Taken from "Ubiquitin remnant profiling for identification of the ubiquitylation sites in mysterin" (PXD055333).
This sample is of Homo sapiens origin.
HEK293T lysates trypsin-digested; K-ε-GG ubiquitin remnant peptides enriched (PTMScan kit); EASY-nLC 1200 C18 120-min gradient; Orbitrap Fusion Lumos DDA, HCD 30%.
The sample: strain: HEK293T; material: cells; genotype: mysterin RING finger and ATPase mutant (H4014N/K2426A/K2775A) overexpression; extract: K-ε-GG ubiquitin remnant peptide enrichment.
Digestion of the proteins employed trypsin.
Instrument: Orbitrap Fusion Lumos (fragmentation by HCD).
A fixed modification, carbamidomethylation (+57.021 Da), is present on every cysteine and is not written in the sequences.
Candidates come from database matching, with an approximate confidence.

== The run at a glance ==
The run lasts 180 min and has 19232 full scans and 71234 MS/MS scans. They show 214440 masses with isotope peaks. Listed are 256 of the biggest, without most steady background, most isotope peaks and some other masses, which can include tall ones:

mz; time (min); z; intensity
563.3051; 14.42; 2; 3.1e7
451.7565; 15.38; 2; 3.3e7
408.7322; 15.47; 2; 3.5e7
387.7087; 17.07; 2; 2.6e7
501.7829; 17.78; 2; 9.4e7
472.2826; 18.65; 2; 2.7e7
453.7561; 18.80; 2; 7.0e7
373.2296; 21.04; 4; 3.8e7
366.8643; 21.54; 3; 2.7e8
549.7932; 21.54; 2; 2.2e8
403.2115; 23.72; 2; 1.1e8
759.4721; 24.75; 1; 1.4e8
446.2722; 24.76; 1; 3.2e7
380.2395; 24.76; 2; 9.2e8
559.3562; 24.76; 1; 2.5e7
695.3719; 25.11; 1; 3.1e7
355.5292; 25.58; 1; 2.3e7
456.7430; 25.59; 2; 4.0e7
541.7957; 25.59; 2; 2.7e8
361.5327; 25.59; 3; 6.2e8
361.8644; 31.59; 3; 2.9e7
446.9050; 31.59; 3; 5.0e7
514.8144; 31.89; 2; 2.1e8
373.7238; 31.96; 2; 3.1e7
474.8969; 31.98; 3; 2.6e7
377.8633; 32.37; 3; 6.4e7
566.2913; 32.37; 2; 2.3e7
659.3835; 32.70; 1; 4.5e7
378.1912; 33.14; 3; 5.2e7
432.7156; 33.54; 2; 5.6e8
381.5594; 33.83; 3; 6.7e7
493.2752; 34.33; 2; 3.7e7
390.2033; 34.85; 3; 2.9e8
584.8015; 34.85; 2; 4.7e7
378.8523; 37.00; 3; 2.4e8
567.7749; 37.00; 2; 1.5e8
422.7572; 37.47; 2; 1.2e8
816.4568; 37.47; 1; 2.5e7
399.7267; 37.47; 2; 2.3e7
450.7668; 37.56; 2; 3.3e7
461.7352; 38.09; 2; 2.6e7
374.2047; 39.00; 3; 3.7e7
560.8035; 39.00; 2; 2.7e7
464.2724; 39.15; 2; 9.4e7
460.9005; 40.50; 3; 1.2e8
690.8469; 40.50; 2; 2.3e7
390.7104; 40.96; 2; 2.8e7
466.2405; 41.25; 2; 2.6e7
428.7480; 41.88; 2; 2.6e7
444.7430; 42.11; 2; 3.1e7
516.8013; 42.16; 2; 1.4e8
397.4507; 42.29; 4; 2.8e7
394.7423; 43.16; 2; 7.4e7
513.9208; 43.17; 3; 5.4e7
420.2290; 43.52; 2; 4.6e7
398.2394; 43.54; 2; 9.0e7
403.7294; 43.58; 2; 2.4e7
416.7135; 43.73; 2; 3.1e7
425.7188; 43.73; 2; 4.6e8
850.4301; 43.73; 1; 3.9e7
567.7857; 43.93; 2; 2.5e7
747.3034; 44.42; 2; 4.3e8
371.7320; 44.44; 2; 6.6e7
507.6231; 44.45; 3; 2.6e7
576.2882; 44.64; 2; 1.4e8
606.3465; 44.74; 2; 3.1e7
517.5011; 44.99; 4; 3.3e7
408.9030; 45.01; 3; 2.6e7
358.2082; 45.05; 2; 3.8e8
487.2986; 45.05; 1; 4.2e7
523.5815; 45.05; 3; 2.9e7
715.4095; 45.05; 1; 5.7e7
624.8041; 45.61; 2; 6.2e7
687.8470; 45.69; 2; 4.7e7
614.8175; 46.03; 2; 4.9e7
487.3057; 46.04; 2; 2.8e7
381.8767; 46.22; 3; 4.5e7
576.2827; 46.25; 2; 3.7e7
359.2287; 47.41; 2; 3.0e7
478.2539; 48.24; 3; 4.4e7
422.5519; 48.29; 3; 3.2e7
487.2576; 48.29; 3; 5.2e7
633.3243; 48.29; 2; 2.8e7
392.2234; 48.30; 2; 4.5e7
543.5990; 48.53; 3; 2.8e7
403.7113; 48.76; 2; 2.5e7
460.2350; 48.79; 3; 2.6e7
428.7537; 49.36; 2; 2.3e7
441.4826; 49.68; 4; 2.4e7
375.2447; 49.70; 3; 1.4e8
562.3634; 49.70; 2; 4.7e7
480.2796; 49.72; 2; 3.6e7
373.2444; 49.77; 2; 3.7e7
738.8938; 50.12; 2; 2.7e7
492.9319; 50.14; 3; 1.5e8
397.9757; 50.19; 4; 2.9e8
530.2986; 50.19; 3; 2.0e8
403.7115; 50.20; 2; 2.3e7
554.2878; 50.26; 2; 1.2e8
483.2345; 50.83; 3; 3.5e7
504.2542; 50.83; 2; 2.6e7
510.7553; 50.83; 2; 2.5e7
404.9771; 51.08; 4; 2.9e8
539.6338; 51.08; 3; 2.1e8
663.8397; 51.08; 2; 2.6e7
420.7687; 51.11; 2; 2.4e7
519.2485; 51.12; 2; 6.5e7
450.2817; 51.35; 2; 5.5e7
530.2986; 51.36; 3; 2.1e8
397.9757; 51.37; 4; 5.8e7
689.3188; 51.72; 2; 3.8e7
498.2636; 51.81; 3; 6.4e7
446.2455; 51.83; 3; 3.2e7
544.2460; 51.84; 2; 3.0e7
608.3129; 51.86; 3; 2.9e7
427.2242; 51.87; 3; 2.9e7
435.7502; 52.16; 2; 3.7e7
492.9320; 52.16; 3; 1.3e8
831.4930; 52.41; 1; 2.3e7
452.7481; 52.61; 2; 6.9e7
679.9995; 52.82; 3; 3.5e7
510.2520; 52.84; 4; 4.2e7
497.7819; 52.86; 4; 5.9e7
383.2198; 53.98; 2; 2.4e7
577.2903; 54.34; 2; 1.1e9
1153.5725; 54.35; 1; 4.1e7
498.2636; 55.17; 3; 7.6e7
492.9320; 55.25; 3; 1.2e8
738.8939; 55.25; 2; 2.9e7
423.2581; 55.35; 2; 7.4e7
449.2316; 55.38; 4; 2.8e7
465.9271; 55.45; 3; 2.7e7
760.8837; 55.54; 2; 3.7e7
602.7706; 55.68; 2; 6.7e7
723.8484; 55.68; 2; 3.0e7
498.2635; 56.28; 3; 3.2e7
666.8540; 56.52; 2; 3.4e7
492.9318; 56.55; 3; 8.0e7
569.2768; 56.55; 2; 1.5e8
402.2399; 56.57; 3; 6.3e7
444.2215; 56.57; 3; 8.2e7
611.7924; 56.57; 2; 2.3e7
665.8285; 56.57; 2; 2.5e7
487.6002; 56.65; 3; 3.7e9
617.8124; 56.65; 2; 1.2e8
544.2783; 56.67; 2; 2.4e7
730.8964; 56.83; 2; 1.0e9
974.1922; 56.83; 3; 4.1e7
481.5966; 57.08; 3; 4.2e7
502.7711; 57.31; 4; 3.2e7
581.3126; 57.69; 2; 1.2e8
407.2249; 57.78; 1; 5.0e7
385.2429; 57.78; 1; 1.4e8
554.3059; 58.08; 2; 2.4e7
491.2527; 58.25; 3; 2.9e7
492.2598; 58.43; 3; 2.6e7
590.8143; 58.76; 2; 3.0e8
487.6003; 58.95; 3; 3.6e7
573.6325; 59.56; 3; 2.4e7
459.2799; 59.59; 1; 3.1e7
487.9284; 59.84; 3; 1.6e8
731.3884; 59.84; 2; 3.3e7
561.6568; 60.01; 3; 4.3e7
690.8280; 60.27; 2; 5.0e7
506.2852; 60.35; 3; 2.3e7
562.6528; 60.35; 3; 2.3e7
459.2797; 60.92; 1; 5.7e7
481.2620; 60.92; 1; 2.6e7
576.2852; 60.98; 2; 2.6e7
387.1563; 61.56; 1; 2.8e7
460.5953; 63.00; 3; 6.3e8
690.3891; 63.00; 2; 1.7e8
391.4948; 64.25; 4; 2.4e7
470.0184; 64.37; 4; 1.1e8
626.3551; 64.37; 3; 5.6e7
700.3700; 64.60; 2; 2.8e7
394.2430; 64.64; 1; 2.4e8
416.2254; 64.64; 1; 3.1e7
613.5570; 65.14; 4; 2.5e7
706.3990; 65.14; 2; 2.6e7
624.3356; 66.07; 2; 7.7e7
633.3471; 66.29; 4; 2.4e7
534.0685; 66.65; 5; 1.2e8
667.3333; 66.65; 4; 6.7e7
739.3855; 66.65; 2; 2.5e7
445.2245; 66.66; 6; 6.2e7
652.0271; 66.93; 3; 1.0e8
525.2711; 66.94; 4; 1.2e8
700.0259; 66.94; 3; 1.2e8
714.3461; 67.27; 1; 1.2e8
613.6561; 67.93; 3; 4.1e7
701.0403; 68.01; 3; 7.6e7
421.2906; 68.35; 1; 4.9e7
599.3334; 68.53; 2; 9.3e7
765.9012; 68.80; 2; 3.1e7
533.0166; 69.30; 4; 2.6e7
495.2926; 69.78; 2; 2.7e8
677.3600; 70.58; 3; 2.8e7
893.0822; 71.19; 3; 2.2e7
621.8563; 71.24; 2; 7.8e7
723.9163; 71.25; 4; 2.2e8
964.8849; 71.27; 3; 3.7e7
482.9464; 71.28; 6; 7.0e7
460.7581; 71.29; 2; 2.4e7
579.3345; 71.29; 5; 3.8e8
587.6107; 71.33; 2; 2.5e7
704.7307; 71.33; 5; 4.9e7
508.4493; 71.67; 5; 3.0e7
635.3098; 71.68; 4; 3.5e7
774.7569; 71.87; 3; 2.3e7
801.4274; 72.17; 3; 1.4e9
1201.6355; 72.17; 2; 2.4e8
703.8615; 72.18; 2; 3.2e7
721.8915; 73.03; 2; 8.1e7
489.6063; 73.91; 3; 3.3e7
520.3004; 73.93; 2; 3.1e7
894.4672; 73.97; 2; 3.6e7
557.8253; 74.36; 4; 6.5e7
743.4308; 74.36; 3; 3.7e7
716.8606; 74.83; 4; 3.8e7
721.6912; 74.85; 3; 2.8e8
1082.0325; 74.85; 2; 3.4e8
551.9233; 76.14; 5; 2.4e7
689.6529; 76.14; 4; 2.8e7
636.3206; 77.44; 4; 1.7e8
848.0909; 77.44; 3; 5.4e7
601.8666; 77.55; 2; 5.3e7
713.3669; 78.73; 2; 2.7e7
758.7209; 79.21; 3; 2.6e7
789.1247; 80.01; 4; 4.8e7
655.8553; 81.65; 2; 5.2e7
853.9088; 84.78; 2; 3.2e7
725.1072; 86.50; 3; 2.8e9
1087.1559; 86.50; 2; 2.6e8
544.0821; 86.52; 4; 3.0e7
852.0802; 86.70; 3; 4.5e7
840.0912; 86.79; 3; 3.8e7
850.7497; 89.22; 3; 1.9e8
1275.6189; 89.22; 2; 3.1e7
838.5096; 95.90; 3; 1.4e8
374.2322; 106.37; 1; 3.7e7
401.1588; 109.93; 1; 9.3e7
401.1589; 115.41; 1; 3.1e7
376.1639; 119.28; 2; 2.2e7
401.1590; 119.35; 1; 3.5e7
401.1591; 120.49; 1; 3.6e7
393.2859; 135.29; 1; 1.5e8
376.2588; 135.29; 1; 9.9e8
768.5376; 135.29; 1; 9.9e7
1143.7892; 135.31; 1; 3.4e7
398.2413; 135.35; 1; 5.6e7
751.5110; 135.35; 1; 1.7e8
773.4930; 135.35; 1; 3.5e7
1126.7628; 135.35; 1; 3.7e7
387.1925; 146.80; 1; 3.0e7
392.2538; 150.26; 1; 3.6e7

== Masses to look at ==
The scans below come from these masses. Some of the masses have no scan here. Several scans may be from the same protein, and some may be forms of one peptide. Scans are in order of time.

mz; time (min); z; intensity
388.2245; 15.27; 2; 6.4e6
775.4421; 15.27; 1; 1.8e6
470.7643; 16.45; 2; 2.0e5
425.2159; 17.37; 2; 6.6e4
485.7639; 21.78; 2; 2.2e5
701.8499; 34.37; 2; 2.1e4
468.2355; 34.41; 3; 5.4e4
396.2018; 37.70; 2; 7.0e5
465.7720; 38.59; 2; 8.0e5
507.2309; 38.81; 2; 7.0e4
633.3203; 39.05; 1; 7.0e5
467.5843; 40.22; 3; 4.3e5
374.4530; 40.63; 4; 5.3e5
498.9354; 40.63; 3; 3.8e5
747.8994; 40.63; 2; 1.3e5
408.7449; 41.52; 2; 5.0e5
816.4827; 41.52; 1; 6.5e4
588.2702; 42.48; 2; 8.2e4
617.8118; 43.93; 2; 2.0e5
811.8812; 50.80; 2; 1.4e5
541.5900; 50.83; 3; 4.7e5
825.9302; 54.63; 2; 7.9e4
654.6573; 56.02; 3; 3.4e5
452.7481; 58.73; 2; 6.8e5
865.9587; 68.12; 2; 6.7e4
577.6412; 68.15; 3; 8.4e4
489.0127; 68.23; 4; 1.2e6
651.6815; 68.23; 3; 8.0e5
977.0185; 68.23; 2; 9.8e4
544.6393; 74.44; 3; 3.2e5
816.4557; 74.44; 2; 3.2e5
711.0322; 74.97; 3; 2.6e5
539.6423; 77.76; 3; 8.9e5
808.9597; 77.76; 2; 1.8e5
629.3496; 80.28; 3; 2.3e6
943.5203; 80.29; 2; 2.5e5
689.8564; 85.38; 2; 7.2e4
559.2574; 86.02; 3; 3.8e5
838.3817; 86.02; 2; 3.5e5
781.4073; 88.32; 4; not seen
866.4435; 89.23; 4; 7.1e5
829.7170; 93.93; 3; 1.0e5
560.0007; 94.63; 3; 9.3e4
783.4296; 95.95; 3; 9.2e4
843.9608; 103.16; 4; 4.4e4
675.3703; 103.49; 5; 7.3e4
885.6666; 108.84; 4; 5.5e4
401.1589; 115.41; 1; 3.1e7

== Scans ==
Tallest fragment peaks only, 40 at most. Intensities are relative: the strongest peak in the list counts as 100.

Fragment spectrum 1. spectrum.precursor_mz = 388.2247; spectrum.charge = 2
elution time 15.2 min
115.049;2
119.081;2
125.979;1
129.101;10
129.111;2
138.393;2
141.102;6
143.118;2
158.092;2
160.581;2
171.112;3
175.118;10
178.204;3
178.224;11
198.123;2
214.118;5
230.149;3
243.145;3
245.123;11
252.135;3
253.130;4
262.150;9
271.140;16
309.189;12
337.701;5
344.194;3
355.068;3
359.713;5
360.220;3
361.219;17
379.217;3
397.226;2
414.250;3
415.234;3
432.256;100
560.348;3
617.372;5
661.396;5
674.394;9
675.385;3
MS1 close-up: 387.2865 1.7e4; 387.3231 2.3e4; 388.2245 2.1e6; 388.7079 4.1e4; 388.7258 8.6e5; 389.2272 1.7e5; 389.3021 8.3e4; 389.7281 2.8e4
Putative IDs:
  GGTKEKR: good, 95%
Protein: Apoptosis inhibitor 5 (API5, Q9BZZ5)
Interpreted peaks:
ion	m/z
b(2)	115.05
y(1)-NH3	158.09
y(1)	175.12
int TK	230.15
b(4)	344.19
y(6)^2	359.71
p-H2O^2	379.22
y(3)-NH3	415.23
y(3)	432.26
y(4)	560.35
y(5)	661.40

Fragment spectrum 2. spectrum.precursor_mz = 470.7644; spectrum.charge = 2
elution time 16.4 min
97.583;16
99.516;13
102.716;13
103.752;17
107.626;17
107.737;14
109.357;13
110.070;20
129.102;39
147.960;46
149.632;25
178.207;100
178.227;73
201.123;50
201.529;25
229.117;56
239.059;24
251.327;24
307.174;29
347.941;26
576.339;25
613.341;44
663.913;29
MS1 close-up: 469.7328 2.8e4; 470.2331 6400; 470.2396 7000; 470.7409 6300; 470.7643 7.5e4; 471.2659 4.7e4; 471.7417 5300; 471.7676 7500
Putative IDs:
  DLVHSNKK: tentative, 45%
  something unlisted: tentative, 55%
Protein: Thyroid hormone receptor-associated protein 3 (THRAP3, Q9Y2W1), if the peptide is right
Interpreted peaks:
ion	m/z
imm H	110.07
y(1)-H2O	129.10
a(2)	201.12
b(2)	229.12
y(5)^2	307.17
y(5)	613.34

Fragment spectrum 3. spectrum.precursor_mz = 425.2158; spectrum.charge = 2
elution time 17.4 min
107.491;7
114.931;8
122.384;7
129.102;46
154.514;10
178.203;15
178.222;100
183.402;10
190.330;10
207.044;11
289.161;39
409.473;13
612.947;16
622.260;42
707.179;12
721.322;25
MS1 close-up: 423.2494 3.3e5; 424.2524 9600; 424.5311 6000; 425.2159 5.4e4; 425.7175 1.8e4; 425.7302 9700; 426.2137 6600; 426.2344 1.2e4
Putative IDs:
  KVSMDNR: good, 90%
Protein: eIF5-mimic protein 2 (BZW1, Q7L1Q6)
Interpreted peaks:
ion	m/z
y(2)	289.16
y(5)	622.26
y(6)	721.32

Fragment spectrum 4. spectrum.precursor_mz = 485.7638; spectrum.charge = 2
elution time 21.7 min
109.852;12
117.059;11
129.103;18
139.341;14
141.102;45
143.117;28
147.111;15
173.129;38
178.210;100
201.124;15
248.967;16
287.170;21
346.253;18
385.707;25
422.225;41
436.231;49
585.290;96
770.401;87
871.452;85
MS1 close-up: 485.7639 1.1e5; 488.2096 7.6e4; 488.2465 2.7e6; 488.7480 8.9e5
Putative IDs: unidentified

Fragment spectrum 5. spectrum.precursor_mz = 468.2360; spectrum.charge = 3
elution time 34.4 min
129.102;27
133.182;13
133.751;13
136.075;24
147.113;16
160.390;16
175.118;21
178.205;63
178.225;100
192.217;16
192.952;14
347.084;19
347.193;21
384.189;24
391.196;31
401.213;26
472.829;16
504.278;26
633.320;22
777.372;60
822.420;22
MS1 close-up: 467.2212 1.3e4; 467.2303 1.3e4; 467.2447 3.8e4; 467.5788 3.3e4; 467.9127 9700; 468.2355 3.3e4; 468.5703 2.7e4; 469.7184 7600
Putative IDs:
  PGSAAK[+114.0429]GSELSER: firm, 99%
Protein: Translation initiation factor eIF2B subunit beta (EIF2B2, P49770)
Interpreted peaks:
ion	m/z
y(1)	175.12
b(5)	384.19
y(3)	391.20
y(4)	504.28
y(5)	633.32
y(7)	777.37

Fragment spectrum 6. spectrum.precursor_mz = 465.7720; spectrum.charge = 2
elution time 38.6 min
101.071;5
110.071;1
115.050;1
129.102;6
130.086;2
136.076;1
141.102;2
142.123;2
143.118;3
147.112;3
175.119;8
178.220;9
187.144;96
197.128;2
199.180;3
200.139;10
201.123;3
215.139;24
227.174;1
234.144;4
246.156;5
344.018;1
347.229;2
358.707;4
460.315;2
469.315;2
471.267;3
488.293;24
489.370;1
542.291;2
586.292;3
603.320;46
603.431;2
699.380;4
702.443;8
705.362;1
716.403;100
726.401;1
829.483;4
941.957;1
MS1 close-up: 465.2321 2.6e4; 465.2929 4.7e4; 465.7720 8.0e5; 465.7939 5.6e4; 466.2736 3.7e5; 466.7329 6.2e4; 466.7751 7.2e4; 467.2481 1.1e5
Putative IDs:
  TLIDK[+114.0429]AR: firm, 99%
Protein: Proteasome subunit alpha type-5 (PSMA5, P28066)
Interpreted peaks:
ion	m/z
y(1)	175.12
a(2)	187.14
b(2)-H2O	197.13
int LI-CO	199.18
b(2)	215.14
int LI	227.17
y(2)	246.16
y(5)^2	358.71
y(3)-NH3	471.27
y(3)	488.29
int IDK[+114.0429]A	542.29
y(4)-NH3	586.29
y(4)	603.32
y(5)-NH3	699.38
y(5)	716.40
y(6)	829.48

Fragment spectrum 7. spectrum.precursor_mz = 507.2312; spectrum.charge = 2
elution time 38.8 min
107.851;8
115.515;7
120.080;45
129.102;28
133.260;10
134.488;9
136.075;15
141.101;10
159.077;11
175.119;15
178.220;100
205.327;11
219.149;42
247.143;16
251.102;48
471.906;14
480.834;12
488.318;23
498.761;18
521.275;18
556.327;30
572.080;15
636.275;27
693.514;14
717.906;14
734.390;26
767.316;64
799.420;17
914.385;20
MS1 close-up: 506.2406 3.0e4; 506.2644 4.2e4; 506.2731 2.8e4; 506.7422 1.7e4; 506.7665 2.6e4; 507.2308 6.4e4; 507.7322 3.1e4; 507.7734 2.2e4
Putative IDs:
  VFMNCQSK: fair, 80%
  something unlisted: speculative, 20%
Protein: UDP-glucose:glycoprotein glucosyltransferase 1 (UGGT1, Q9NYU2), if the peptide is right
Interpreted peaks:
ion	m/z
imm F	120.08
y(1)-H2O	129.10
a(2)	219.15
b(2)	247.14
y(5)	636.28
y(6)	767.32
y(7)	914.39

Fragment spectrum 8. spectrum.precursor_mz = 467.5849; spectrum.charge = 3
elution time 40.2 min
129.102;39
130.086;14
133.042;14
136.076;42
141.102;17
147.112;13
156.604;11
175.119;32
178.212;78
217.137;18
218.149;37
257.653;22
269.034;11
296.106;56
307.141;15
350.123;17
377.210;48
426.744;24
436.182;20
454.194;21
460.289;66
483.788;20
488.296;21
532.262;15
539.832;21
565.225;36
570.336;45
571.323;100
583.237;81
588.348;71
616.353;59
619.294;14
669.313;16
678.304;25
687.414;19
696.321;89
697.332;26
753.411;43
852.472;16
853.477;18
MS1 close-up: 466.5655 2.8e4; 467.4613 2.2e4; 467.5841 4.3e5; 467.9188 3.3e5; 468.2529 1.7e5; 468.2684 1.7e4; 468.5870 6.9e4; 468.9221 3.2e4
Putative IDs: not identified

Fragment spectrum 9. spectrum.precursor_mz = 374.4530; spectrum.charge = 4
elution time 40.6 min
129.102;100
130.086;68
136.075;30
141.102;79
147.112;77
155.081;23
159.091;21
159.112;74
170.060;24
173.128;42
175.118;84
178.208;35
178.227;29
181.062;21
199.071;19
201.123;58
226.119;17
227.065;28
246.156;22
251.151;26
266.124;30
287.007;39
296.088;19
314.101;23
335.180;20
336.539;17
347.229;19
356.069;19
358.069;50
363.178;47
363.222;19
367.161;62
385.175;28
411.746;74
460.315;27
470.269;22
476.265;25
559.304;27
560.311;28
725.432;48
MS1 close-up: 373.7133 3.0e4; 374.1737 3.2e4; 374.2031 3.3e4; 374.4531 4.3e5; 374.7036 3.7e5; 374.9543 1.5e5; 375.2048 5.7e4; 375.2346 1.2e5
Putative IDs:
  EDSVK[+114.0429]PGAHLTVK: good, 90%
Protein: Heterogeneous nuclear ribonucleoprotein A3 (HNRNPA3, P51991)
Interpreted peaks:
ion	m/z
y(1)-H2O	129.10
y(1)-NH3	130.09
y(1)	147.11
int PGA	226.12
b(2)-H2O	227.07
int GAH	266.12
b(3)-H2O	314.10
y(3)	347.23
int PGAH	363.18
y(7)^2	363.22
y(8)^2	411.75
y(4)	460.32
int PGAHL	476.27
y(7)	725.43

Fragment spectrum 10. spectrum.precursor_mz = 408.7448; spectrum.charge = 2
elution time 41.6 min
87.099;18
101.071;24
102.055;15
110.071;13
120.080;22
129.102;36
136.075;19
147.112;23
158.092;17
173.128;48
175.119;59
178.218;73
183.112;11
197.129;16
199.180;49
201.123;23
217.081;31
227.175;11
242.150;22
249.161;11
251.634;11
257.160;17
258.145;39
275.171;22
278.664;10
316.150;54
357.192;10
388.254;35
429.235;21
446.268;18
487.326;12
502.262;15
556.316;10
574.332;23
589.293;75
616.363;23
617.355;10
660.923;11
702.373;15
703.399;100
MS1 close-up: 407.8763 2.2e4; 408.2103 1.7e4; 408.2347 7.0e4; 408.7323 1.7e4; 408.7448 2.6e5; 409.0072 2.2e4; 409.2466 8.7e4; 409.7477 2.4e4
Putative IDs:
  ISEVLQK: good, 95%
Protein: Cytoskeleton-associated protein 4 (CKAP4, Q07065)
Interpreted peaks:
ion	m/z
imm Q	101.07
imm E	102.06
y(1)-H2O	129.10
y(1)	147.11
a(2)	173.13
b(2)-H2O	183.11
b(2)	201.12
y(2)-H2O	257.16
y(2)-NH3	258.15
y(2)	275.17
int SEV	316.15
y(3)	388.25
b(4)	429.24
y(4)	487.33
y(5)	616.36
y(6)	703.40

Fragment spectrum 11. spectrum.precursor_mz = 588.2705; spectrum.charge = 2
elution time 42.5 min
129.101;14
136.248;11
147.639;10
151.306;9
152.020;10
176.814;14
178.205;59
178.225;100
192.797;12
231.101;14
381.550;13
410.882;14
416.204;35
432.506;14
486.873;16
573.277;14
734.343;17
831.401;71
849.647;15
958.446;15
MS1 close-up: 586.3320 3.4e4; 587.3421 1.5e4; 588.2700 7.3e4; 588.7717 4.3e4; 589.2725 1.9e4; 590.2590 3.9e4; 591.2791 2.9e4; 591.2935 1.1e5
Putative IDs:
  GGETPGSEQWK: tentative, 60%
  something unlisted: tentative, 40%
Protein: C-Jun-amino-terminal kinase-interacting protein 4 (SPAG9, O60271), if the peptide is right
Interpreted peaks:
ion	m/z
y(1)-H2O	129.10
y(7)^2	416.20
y(4)-NH3	573.28
y(6)	734.34
y(7)	831.40

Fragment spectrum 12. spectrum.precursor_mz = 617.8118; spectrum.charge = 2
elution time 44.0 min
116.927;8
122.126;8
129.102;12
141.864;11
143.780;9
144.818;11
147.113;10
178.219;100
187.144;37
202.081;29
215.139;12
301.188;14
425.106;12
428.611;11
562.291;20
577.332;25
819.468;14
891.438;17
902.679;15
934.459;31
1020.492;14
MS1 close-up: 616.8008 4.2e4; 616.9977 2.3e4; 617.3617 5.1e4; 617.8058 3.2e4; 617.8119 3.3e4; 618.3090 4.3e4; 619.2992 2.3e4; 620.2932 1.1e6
Putative IDs:
  TLESQAVETEK: good, 90%
Protein: Notchless protein homolog 1 (NLE1, Q9NVX2)
Interpreted peaks:
ion	m/z
y(1)-H2O	129.10
y(1)	147.11
a(2)	187.14
b(2)	215.14
y(8)	891.44
y(9)	1020.49

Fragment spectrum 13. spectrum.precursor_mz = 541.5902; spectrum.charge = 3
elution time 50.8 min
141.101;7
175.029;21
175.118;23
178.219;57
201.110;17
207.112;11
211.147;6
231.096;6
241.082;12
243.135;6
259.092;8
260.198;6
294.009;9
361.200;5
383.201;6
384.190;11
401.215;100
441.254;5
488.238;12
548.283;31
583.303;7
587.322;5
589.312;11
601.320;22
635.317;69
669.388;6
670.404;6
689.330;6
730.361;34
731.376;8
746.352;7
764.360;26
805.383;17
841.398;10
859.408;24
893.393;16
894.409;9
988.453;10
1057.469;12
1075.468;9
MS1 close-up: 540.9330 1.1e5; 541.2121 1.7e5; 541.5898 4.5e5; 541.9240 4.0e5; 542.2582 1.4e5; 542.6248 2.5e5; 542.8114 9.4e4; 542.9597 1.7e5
Putative IDs:
  KTEELEEESFPER: firm, 99%
Protein: Thyroid hormone receptor-associated protein 3 (THRAP3, Q9Y2W1)
Interpreted peaks:
ion	m/z
y(1)	175.12
y(3)^2	201.11
int TE	231.10
int EE-H2O	241.08
int EL	243.14
int EE	259.09
y(3)-H2O	383.20
y(3)-NH3	384.19
y(3)	401.22
b(4)	488.24
y(4)	548.28
b(5)-H2O	583.30
b(5)	601.32
y(5)	635.32
b(6)	730.36
y(6)-H2O	746.35
y(6)	764.36
b(7)-H2O	841.40
b(7)	859.41
y(7)	893.39
b(8)	988.45
b(9)-H2O	1057.47
b(9)	1075.47

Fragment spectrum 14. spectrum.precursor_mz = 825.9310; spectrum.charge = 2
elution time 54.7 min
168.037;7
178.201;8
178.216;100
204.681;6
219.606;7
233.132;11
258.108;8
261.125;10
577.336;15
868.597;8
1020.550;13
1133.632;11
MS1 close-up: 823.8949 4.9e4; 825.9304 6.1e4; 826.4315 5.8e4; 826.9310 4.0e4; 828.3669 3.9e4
Putative IDs:
  M[+15.9949]LGEALSK[+114.0429]NPGYIK: good, 90%
Protein: Prohibitin-2 (PHB2, Q99623)
Interpreted peaks:
ion	m/z
a(2)	233.13
int GEA	258.11
b(2)	261.13
y(5)	577.34
y(8)	1020.55
y(9)	1133.63

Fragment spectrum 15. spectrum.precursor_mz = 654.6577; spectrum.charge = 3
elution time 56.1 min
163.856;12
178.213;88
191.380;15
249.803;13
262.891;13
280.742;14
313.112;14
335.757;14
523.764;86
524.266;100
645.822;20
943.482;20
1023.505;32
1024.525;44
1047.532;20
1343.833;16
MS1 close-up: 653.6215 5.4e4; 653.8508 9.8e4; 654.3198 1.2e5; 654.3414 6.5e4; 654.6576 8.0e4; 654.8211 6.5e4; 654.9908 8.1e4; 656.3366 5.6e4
Putative IDs: no peptide assigned

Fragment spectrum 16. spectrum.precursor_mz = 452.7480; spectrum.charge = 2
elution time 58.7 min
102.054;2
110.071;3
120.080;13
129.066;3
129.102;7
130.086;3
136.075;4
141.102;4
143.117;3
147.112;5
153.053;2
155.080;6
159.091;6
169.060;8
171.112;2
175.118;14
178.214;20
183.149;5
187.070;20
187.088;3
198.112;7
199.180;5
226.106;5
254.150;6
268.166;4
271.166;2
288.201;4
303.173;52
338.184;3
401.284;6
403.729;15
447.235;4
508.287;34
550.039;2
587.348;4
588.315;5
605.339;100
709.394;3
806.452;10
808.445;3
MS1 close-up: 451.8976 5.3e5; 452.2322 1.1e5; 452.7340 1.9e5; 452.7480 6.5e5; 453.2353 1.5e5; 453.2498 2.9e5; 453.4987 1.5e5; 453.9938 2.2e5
Putative IDs:
  EGIPGLYR: good, 85%
  something unlisted: speculative, 15%
Protein: Mitochondrial adenyl nucleotide antiporter SLC25A24 (SLC25A24, Q6NUK1)
Interpreted peaks:
ion	m/z
a(1)	102.05
imm Y	136.08
int GI-CO	143.12
int PG	155.08
b(2)-H2O	169.06
int GI	171.11
y(1)	175.12
b(2)	187.07
int GIP	268.17
y(5)^2	303.17
y(2)	338.18
y(4)	508.29
y(5)-NH3	588.32
y(5)	605.34

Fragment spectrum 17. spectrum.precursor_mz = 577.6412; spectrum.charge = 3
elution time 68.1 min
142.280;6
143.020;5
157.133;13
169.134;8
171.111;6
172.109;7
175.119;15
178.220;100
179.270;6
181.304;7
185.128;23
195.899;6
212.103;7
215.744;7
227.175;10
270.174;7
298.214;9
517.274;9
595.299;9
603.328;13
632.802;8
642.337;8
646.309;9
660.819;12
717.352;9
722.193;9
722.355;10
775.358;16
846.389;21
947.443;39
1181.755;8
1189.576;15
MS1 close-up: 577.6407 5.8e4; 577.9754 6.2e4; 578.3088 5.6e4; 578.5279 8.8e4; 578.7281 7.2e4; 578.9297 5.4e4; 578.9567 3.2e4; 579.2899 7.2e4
Putative IDs:
  LAILMK[+114.0429]TAEENLDR: firm, 99%
Protein: Glycerol-3-phosphate dehydrogenase, mitochondrial (GPD2, P43304)
Interpreted peaks:
ion	m/z
a(2)	157.13
y(1)	175.12
b(2)	185.13
int IL	227.18
b(3)	298.21
y(4)	517.27
y(9)^2	595.30
y(5)	646.31
y(10)^2	660.82
y(11)^2	717.35
y(6)	775.36
y(7)	846.39
y(8)	947.44
y(9)	1189.58

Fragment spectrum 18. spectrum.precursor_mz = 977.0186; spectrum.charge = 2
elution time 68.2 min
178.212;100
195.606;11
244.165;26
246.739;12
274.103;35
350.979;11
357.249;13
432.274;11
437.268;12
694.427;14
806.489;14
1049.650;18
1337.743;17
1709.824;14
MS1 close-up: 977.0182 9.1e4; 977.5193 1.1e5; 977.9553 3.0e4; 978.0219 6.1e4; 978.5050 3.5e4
Putative IDs:
  TGDVEDSTVLK[+114.0429]SLHLPK: good, 90%
Protein: FAS-associated factor 1 (FAF1, Q9UNN5)
Interpreted peaks:
ion	m/z
y(2)	244.17
b(3)	274.10
y(3)	357.25
y(6)	694.43
y(8)	1049.65

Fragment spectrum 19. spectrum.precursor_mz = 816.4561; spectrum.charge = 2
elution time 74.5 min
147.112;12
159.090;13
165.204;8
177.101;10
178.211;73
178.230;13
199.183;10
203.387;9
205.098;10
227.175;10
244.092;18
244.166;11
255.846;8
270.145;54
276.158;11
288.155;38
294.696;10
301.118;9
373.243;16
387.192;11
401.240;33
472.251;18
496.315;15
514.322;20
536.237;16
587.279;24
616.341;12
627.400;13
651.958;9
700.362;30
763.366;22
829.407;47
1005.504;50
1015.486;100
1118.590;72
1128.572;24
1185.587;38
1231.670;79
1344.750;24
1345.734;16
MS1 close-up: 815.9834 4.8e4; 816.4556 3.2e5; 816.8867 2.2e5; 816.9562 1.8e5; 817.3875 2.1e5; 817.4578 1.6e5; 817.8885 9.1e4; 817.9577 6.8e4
Putative IDs:
  SSLIILK[+114.0429]QVMEEK: firm, 99%
Protein: Proteasome subunit alpha type-5 (PSMA5, P28066)
Interpreted peaks:
ion	m/z
y(1)	147.11
int LI	227.18
b(3)-H2O	270.15
y(2)	276.16
b(3)	288.16
a(4)	373.24
y(3)-H2O	387.19
b(4)	401.24
b(5)-H2O	496.32
b(5)	514.32
y(4)	536.24
y(9)^2	616.34
b(6)	627.40
y(6)	763.37
y(7)	1005.50
y(8)	1118.59
y(9)	1231.67
y(10)	1344.75
Likely also present: GFNEGLWEIDNNPK, 2+, precursor 816.89. Ions: b(2) 205.10, y(2) 244.17, y(4) 472.25, y(5) 587.28, y(6) 700.36, y(7) 829.41, y(8) 1015.49, y(9) 1128.57, y(10) 1185.59

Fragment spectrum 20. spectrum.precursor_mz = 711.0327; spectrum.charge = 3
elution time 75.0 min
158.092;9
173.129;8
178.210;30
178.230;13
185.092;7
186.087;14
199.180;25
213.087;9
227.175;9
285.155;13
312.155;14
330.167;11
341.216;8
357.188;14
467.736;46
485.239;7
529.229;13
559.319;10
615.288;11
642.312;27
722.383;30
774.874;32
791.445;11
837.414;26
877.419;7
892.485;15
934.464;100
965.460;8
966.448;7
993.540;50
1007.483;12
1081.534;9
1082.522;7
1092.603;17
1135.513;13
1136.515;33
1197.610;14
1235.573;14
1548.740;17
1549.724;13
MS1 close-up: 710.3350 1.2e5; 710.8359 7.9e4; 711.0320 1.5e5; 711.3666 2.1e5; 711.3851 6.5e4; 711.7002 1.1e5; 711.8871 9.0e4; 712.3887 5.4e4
Putative IDs:
  LINK[+114.0429]PGPDTFPDYGDVLR: good, 90%
Protein: Death domain-associated protein 6 (DAXX, Q9UER7)
Interpreted peaks:
ion	m/z
y(1)-NH3	158.09
int PD-CO	185.09
a(2)	199.18
int PD	213.09
b(2)	227.18
b(3)	341.22
int NK[+114.0429]	357.19
y(8)^2	467.74
y(5)	559.32
y(6)	722.38
y(14)^2	774.87
y(7)	837.41
y(8)	934.46
y(9)	1081.53
b(10)	1197.61
y(14)	1548.74

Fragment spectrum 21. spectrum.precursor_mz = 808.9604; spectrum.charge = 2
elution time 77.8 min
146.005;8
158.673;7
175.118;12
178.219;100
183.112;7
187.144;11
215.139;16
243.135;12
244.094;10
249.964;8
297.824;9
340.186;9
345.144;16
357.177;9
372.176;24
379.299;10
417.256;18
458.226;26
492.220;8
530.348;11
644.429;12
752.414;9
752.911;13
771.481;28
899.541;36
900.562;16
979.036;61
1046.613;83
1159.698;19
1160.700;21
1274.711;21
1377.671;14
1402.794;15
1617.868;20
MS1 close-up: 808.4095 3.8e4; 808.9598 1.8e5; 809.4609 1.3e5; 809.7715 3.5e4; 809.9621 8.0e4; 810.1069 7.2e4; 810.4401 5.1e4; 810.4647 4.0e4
Putative IDs:
  ITQDIFQQLLK[+114.0429]R: firm, 99%
Protein: Methionine--tRNA ligase, cytoplasmic (MARS1, P56192)
Interpreted peaks:
ion	m/z
y(1)	175.12
a(2)	187.14
b(2)	215.14
int QD	244.09
int QDI	357.18
y(2)	417.26
b(4)	458.23
y(3)	530.35
y(11)^2	752.41
y(11)^2 13C	752.91
y(5)	771.48
y(6)	899.54
y(7)	1046.61
y(8)	1159.70
y(8) 13C	1160.70
y(9)	1274.71
y(10)	1402.79

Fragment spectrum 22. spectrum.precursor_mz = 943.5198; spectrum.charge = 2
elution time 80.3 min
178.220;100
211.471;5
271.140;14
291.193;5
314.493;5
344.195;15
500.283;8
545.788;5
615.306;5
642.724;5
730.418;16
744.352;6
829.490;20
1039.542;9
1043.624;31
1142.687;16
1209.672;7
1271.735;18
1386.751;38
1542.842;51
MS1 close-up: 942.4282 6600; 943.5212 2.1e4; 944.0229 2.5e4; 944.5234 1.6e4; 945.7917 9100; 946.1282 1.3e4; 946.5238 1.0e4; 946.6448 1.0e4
Putative IDs:
  TK[+114.0429]GVDEVTIVNILTNR: good, 90%
Protein: Annexin A2 (ANXA2, P07355)
Interpreted peaks:
ion	m/z
b(2)	344.20
b(4)	500.28
b(5)	615.31
y(6)	730.42
b(6)	744.35
y(7)	829.49
b(9)-H2O	1039.54
y(9)	1043.62
y(10)	1142.69
y(11)	1271.74
y(12)	1386.75
y(14)	1542.84

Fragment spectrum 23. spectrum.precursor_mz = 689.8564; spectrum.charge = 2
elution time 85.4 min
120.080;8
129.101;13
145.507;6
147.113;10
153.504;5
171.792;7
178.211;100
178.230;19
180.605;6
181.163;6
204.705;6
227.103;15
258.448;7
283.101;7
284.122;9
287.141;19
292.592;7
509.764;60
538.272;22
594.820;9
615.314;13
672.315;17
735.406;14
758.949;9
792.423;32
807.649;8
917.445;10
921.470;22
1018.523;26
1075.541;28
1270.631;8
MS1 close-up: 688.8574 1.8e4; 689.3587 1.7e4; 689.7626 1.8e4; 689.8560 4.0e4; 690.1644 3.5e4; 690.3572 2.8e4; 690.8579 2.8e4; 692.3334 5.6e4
Putative IDs: none found

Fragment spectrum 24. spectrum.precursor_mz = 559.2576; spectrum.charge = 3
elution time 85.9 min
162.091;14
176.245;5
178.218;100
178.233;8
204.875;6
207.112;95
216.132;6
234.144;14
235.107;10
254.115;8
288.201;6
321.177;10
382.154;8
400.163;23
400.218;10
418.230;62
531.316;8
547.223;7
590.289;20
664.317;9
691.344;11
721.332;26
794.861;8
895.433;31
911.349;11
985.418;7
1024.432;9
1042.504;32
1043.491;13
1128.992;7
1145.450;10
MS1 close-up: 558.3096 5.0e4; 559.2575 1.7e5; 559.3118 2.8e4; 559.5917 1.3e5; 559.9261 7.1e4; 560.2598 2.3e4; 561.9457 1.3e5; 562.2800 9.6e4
Putative IDs:
  SFDFHFGFCIPSSK: firm, 99%
Protein: Protein unc-119 homolog A (UNC119, Q13432)
Interpreted peaks:
ion	m/z
a(2)	207.11
y(2)-H2O	216.13
y(2)	234.14
b(2)	235.11
y(3)	321.18
int DFH	400.16
y(4)-H2O	400.22
y(4)	418.23
y(5)	531.32
y(10)^2	590.29
y(6)	691.34
y(12)^2	721.33
y(13)^2	794.86
y(8)	895.43
b(8)	985.42
y(9)	1042.50
b(9)	1145.45

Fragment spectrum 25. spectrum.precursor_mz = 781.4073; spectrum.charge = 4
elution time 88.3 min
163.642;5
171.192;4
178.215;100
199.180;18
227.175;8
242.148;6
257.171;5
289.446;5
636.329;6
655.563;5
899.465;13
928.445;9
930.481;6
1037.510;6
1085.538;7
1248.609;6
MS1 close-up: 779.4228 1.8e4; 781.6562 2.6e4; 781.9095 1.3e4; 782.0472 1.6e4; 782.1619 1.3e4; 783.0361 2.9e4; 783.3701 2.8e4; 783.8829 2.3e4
Putative IDs:
  IITFTK[+114.0429]NNQFQALLQYADPVNAHYAK: tentative, 60%
  something unlisted: tentative, 40%
Protein: Polypyrimidine tract-binding protein 3 (PTBP3, O95758), if the peptide is right
Interpreted peaks:
ion	m/z
a(2)	199.18
b(2)	227.18
y(8)	899.47
y(10)	1085.54
y(11)	1248.61

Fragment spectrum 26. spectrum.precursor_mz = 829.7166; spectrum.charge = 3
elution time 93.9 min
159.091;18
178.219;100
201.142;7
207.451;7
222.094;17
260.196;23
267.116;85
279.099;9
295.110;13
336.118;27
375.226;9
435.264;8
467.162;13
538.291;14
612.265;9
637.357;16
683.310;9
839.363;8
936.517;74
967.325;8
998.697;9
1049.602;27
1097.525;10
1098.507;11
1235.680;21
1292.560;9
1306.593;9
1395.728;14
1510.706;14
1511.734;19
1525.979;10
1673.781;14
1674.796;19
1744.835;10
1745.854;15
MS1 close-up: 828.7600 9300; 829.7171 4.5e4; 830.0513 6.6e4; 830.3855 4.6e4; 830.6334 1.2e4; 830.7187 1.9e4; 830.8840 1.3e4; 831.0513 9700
Putative IDs:
  MYGDYIAYDCWLGK[+114.0429]VYDLK: firm, 99%
Protein: (E3-independent) E2 ubiquitin-conjugating enzyme (UBE2O, Q9C0C9)
Interpreted peaks:
ion	m/z
imm W	159.09
y(2)	260.20
a(2)	267.12
int DY	279.10
b(2)	295.11
int YGD	336.12
y(3)	375.23
b(4)	467.16
y(4)	538.29
y(5)	637.36
y(7)	936.52
y(8)	1049.60
y(9)	1235.68
y(10)	1395.73
y(12)	1673.78
y(12) 13C	1674.80
y(13)	1744.84

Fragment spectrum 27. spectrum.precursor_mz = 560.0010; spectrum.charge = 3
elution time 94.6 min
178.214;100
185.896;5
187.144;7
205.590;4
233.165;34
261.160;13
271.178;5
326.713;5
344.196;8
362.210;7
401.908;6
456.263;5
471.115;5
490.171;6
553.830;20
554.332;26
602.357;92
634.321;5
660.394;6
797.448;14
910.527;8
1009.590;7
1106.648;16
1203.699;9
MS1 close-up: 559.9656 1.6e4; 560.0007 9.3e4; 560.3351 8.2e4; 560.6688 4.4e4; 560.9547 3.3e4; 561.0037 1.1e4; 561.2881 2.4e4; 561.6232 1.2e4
Putative IDs:
  FLTLPPVLHLQLMR: firm, 99%
Protein: Ubiquitin carboxyl-terminal hydrolase 7 (USP7, Q93009)
Interpreted peaks:
ion	m/z
a(2)	233.17
b(2)	261.16
b(3)-H2O	344.20
b(3)	362.21
y(9)^2	553.83
p-NH3^3	554.33
y(10)^2	602.36
y(5)	660.39
y(6)	797.45
y(7)	910.53
y(8)	1009.59
y(9)	1106.65
y(10)	1203.70

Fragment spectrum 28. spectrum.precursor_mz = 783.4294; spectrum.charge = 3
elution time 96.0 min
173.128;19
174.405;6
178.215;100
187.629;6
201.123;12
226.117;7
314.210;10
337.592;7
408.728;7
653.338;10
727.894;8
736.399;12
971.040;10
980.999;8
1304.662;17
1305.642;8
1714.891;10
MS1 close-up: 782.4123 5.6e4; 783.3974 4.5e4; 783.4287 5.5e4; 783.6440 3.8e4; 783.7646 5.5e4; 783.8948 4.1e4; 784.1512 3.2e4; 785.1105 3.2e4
Putative IDs:
  SLLEVK[+114.0429]LFPQETLFLEAKE: tentative, 60%
  something unlisted: tentative, 40%
Protein: FAS-associated factor 1 (FAF1, Q9UNN5), if the peptide is right
Interpreted peaks:
ion	m/z
a(2)	173.13
b(2)	201.12
b(3)	314.21
y(6)	736.40
y(11)	1304.66

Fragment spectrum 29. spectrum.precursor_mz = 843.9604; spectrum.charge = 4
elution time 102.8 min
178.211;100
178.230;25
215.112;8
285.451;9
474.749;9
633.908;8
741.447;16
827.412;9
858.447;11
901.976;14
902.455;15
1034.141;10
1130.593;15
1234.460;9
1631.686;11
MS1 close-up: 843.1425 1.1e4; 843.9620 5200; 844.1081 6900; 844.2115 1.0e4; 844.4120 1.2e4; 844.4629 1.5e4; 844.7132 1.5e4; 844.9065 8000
Putative IDs:
  KGELSIIPYEITLLSPCLHM[+15.9949]LPHLHFGLK: tentative, 60%
  something unlisted: tentative, 40%
Protein: Lysine--tRNA ligase (KARS1, Q15046), if the peptide is right
Interpreted peaks:
ion	m/z
b(7)	741.45
y(14)^2	858.45
y(15)^2	901.98
b(10)	1130.59

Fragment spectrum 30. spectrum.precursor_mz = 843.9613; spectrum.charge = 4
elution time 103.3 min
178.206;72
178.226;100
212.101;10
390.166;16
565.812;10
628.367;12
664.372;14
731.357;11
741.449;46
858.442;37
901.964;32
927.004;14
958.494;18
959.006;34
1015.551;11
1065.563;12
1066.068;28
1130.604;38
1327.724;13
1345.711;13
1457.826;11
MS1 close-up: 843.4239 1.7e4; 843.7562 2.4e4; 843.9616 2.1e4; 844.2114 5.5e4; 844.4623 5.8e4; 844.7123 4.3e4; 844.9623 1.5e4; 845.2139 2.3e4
Putative IDs:
  KGELSIIPYEITLLSPCLHM[+15.9949]LPHLHFGLK: good, 90%
Protein: Lysine--tRNA ligase (KARS1, Q15046)
Interpreted peaks:
ion	m/z
int PYE	390.17
b(10)^2	565.81
b(6)	628.37
b(12)-NH3^2	664.37
b(7)	741.45
y(14)^2	858.44
y(15)^2	901.96
y(16)^2	958.49
y(18)^2	1065.56
y(18)^2 13C	1066.07
b(10)	1130.60
b(12)-NH3	1327.72
y(11)	1345.71
b(13)	1457.83

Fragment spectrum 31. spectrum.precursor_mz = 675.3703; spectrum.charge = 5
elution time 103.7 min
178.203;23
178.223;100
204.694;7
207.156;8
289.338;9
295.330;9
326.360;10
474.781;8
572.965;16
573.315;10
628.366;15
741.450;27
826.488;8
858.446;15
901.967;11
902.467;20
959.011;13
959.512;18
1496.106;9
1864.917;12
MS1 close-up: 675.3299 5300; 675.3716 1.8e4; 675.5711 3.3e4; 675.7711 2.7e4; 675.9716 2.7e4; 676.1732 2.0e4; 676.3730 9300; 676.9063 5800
Same neutral mass as scan 30, in a different charge state and at about the same time. Shared peaks include that scan's b(6), b(7), y(14)^2 and y(15)^2.
Putative IDs:
  KGELSIIPYEITLLSPCLHM[+15.9949]LPHLHFGLK: tentative, 60%
  something unlisted: tentative, 40%
Protein: Lysine--tRNA ligase (KARS1, Q15046), if the peptide is right
Interpreted peaks:
ion	m/z
b(6)	628.37
b(7)	741.45
y(14)^2	858.45
y(15)^2	901.97
y(15)^2 13C	902.47

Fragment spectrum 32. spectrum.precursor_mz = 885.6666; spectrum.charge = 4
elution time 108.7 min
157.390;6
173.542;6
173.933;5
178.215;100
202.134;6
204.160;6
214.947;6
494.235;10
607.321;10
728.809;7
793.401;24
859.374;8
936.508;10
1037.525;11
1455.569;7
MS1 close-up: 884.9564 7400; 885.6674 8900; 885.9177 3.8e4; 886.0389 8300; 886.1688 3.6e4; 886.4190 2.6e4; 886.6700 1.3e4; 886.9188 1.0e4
Putative IDs:
  DLQHIWPFM[+15.9949]YGDYIAYDCWLGK[+114.0429]VYDLK: tentative, 55%
  something unlisted: tentative, 45%
Protein: (E3-independent) E2 ubiquitin-conjugating enzyme (UBE2O, Q9C0C9), if the peptide is right
Interpreted peaks:
ion	m/z
b(4)	494.24
b(5)	607.32
b(6)	793.40
y(7)	936.51
b(8)	1037.53

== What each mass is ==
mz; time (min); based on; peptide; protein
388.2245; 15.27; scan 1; GGTKEKR; API5
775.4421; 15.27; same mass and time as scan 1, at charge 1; GGTKEKR; API5
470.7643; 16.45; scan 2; DLVHSNKK (only a guess); THRAP3, if the peptide is right
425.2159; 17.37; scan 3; KVSMDNR; BZW1
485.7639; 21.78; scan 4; unknown; -
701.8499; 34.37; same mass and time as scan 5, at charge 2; PGSAAK[+114.0429]GSELSER; EIF2B2
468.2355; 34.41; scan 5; PGSAAK[+114.0429]GSELSER; EIF2B2
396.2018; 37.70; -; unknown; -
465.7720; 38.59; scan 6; TLIDK[+114.0429]AR; PSMA5
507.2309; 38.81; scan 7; VFMNCQSK (uncertain); UGGT1, if the peptide is right
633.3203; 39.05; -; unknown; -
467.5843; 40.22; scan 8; unknown; -
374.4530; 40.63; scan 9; EDSVK[+114.0429]PGAHLTVK; HNRNPA3
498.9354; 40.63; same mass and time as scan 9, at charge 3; EDSVK[+114.0429]PGAHLTVK; HNRNPA3
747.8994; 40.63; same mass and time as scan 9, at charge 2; EDSVK[+114.0429]PGAHLTVK; HNRNPA3
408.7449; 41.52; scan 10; ISEVLQK; CKAP4
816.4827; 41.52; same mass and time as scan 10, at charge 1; ISEVLQK; CKAP4
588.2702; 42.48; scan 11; GGETPGSEQWK (uncertain); SPAG9, if the peptide is right
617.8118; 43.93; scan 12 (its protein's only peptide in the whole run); TLESQAVETEK; NLE1 (rests on one peptide)
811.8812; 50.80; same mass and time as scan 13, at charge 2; KTEELEEESFPER; THRAP3
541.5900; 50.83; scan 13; KTEELEEESFPER; THRAP3
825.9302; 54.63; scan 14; M[+15.9949]LGEALSK[+114.0429]NPGYIK; PHB2
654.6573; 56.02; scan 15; unknown; -
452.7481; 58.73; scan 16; EGIPGLYR; SLC25A24
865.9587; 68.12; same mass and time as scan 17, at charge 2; LAILMK[+114.0429]TAEENLDR; GPD2
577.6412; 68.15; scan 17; LAILMK[+114.0429]TAEENLDR; GPD2
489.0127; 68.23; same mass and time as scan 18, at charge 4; TGDVEDSTVLK[+114.0429]SLHLPK; FAF1
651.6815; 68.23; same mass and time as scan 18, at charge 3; TGDVEDSTVLK[+114.0429]SLHLPK; FAF1
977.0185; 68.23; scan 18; TGDVEDSTVLK[+114.0429]SLHLPK; FAF1
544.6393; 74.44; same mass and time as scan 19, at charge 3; SSLIILK[+114.0429]QVMEEK; PSMA5
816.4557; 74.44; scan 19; SSLIILK[+114.0429]QVMEEK; PSMA5
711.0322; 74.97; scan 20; LINK[+114.0429]PGPDTFPDYGDVLR; DAXX
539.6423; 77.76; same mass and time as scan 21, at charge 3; ITQDIFQQLLK[+114.0429]R; MARS1
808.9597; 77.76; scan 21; ITQDIFQQLLK[+114.0429]R; MARS1
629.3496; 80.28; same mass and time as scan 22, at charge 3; TK[+114.0429]GVDEVTIVNILTNR; ANXA2
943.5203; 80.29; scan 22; TK[+114.0429]GVDEVTIVNILTNR; ANXA2
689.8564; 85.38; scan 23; unknown; -
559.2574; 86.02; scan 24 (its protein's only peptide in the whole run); SFDFHFGFCIPSSK; UNC119 (rests on one peptide)
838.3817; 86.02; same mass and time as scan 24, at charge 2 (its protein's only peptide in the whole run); SFDFHFGFCIPSSK; UNC119 (rests on one peptide)
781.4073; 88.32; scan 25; IITFTK[+114.0429]NNQFQALLQYADPVNAHYAK (uncertain); PTBP3, if the peptide is right
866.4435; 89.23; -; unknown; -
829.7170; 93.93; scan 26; MYGDYIAYDCWLGK[+114.0429]VYDLK; UBE2O
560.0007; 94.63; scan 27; FLTLPPVLHLQLMR; USP7
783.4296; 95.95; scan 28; SLLEVK[+114.0429]LFPQETLFLEAKE (uncertain); FAF1, if the peptide is right
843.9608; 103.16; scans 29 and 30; KGELSIIPYEITLLSPCLHM[+15.9949]LPHLHFGLK; KARS1
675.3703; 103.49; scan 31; KGELSIIPYEITLLSPCLHM[+15.9949]LPHLHFGLK (uncertain); KARS1, if the peptide is right
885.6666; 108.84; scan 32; DLQHIWPFM[+15.9949]YGDYIAYDCWLGK[+114.0429]VYDLK (uncertain); UBE2O, if the peptide is right
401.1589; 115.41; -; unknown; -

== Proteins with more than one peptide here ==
- Scans 6 and 19: 2 peptides of Proteasome subunit alpha type-5 (PSMA5, P28066). These scans cover residues 87-93 and 197-209 of its 241 residues.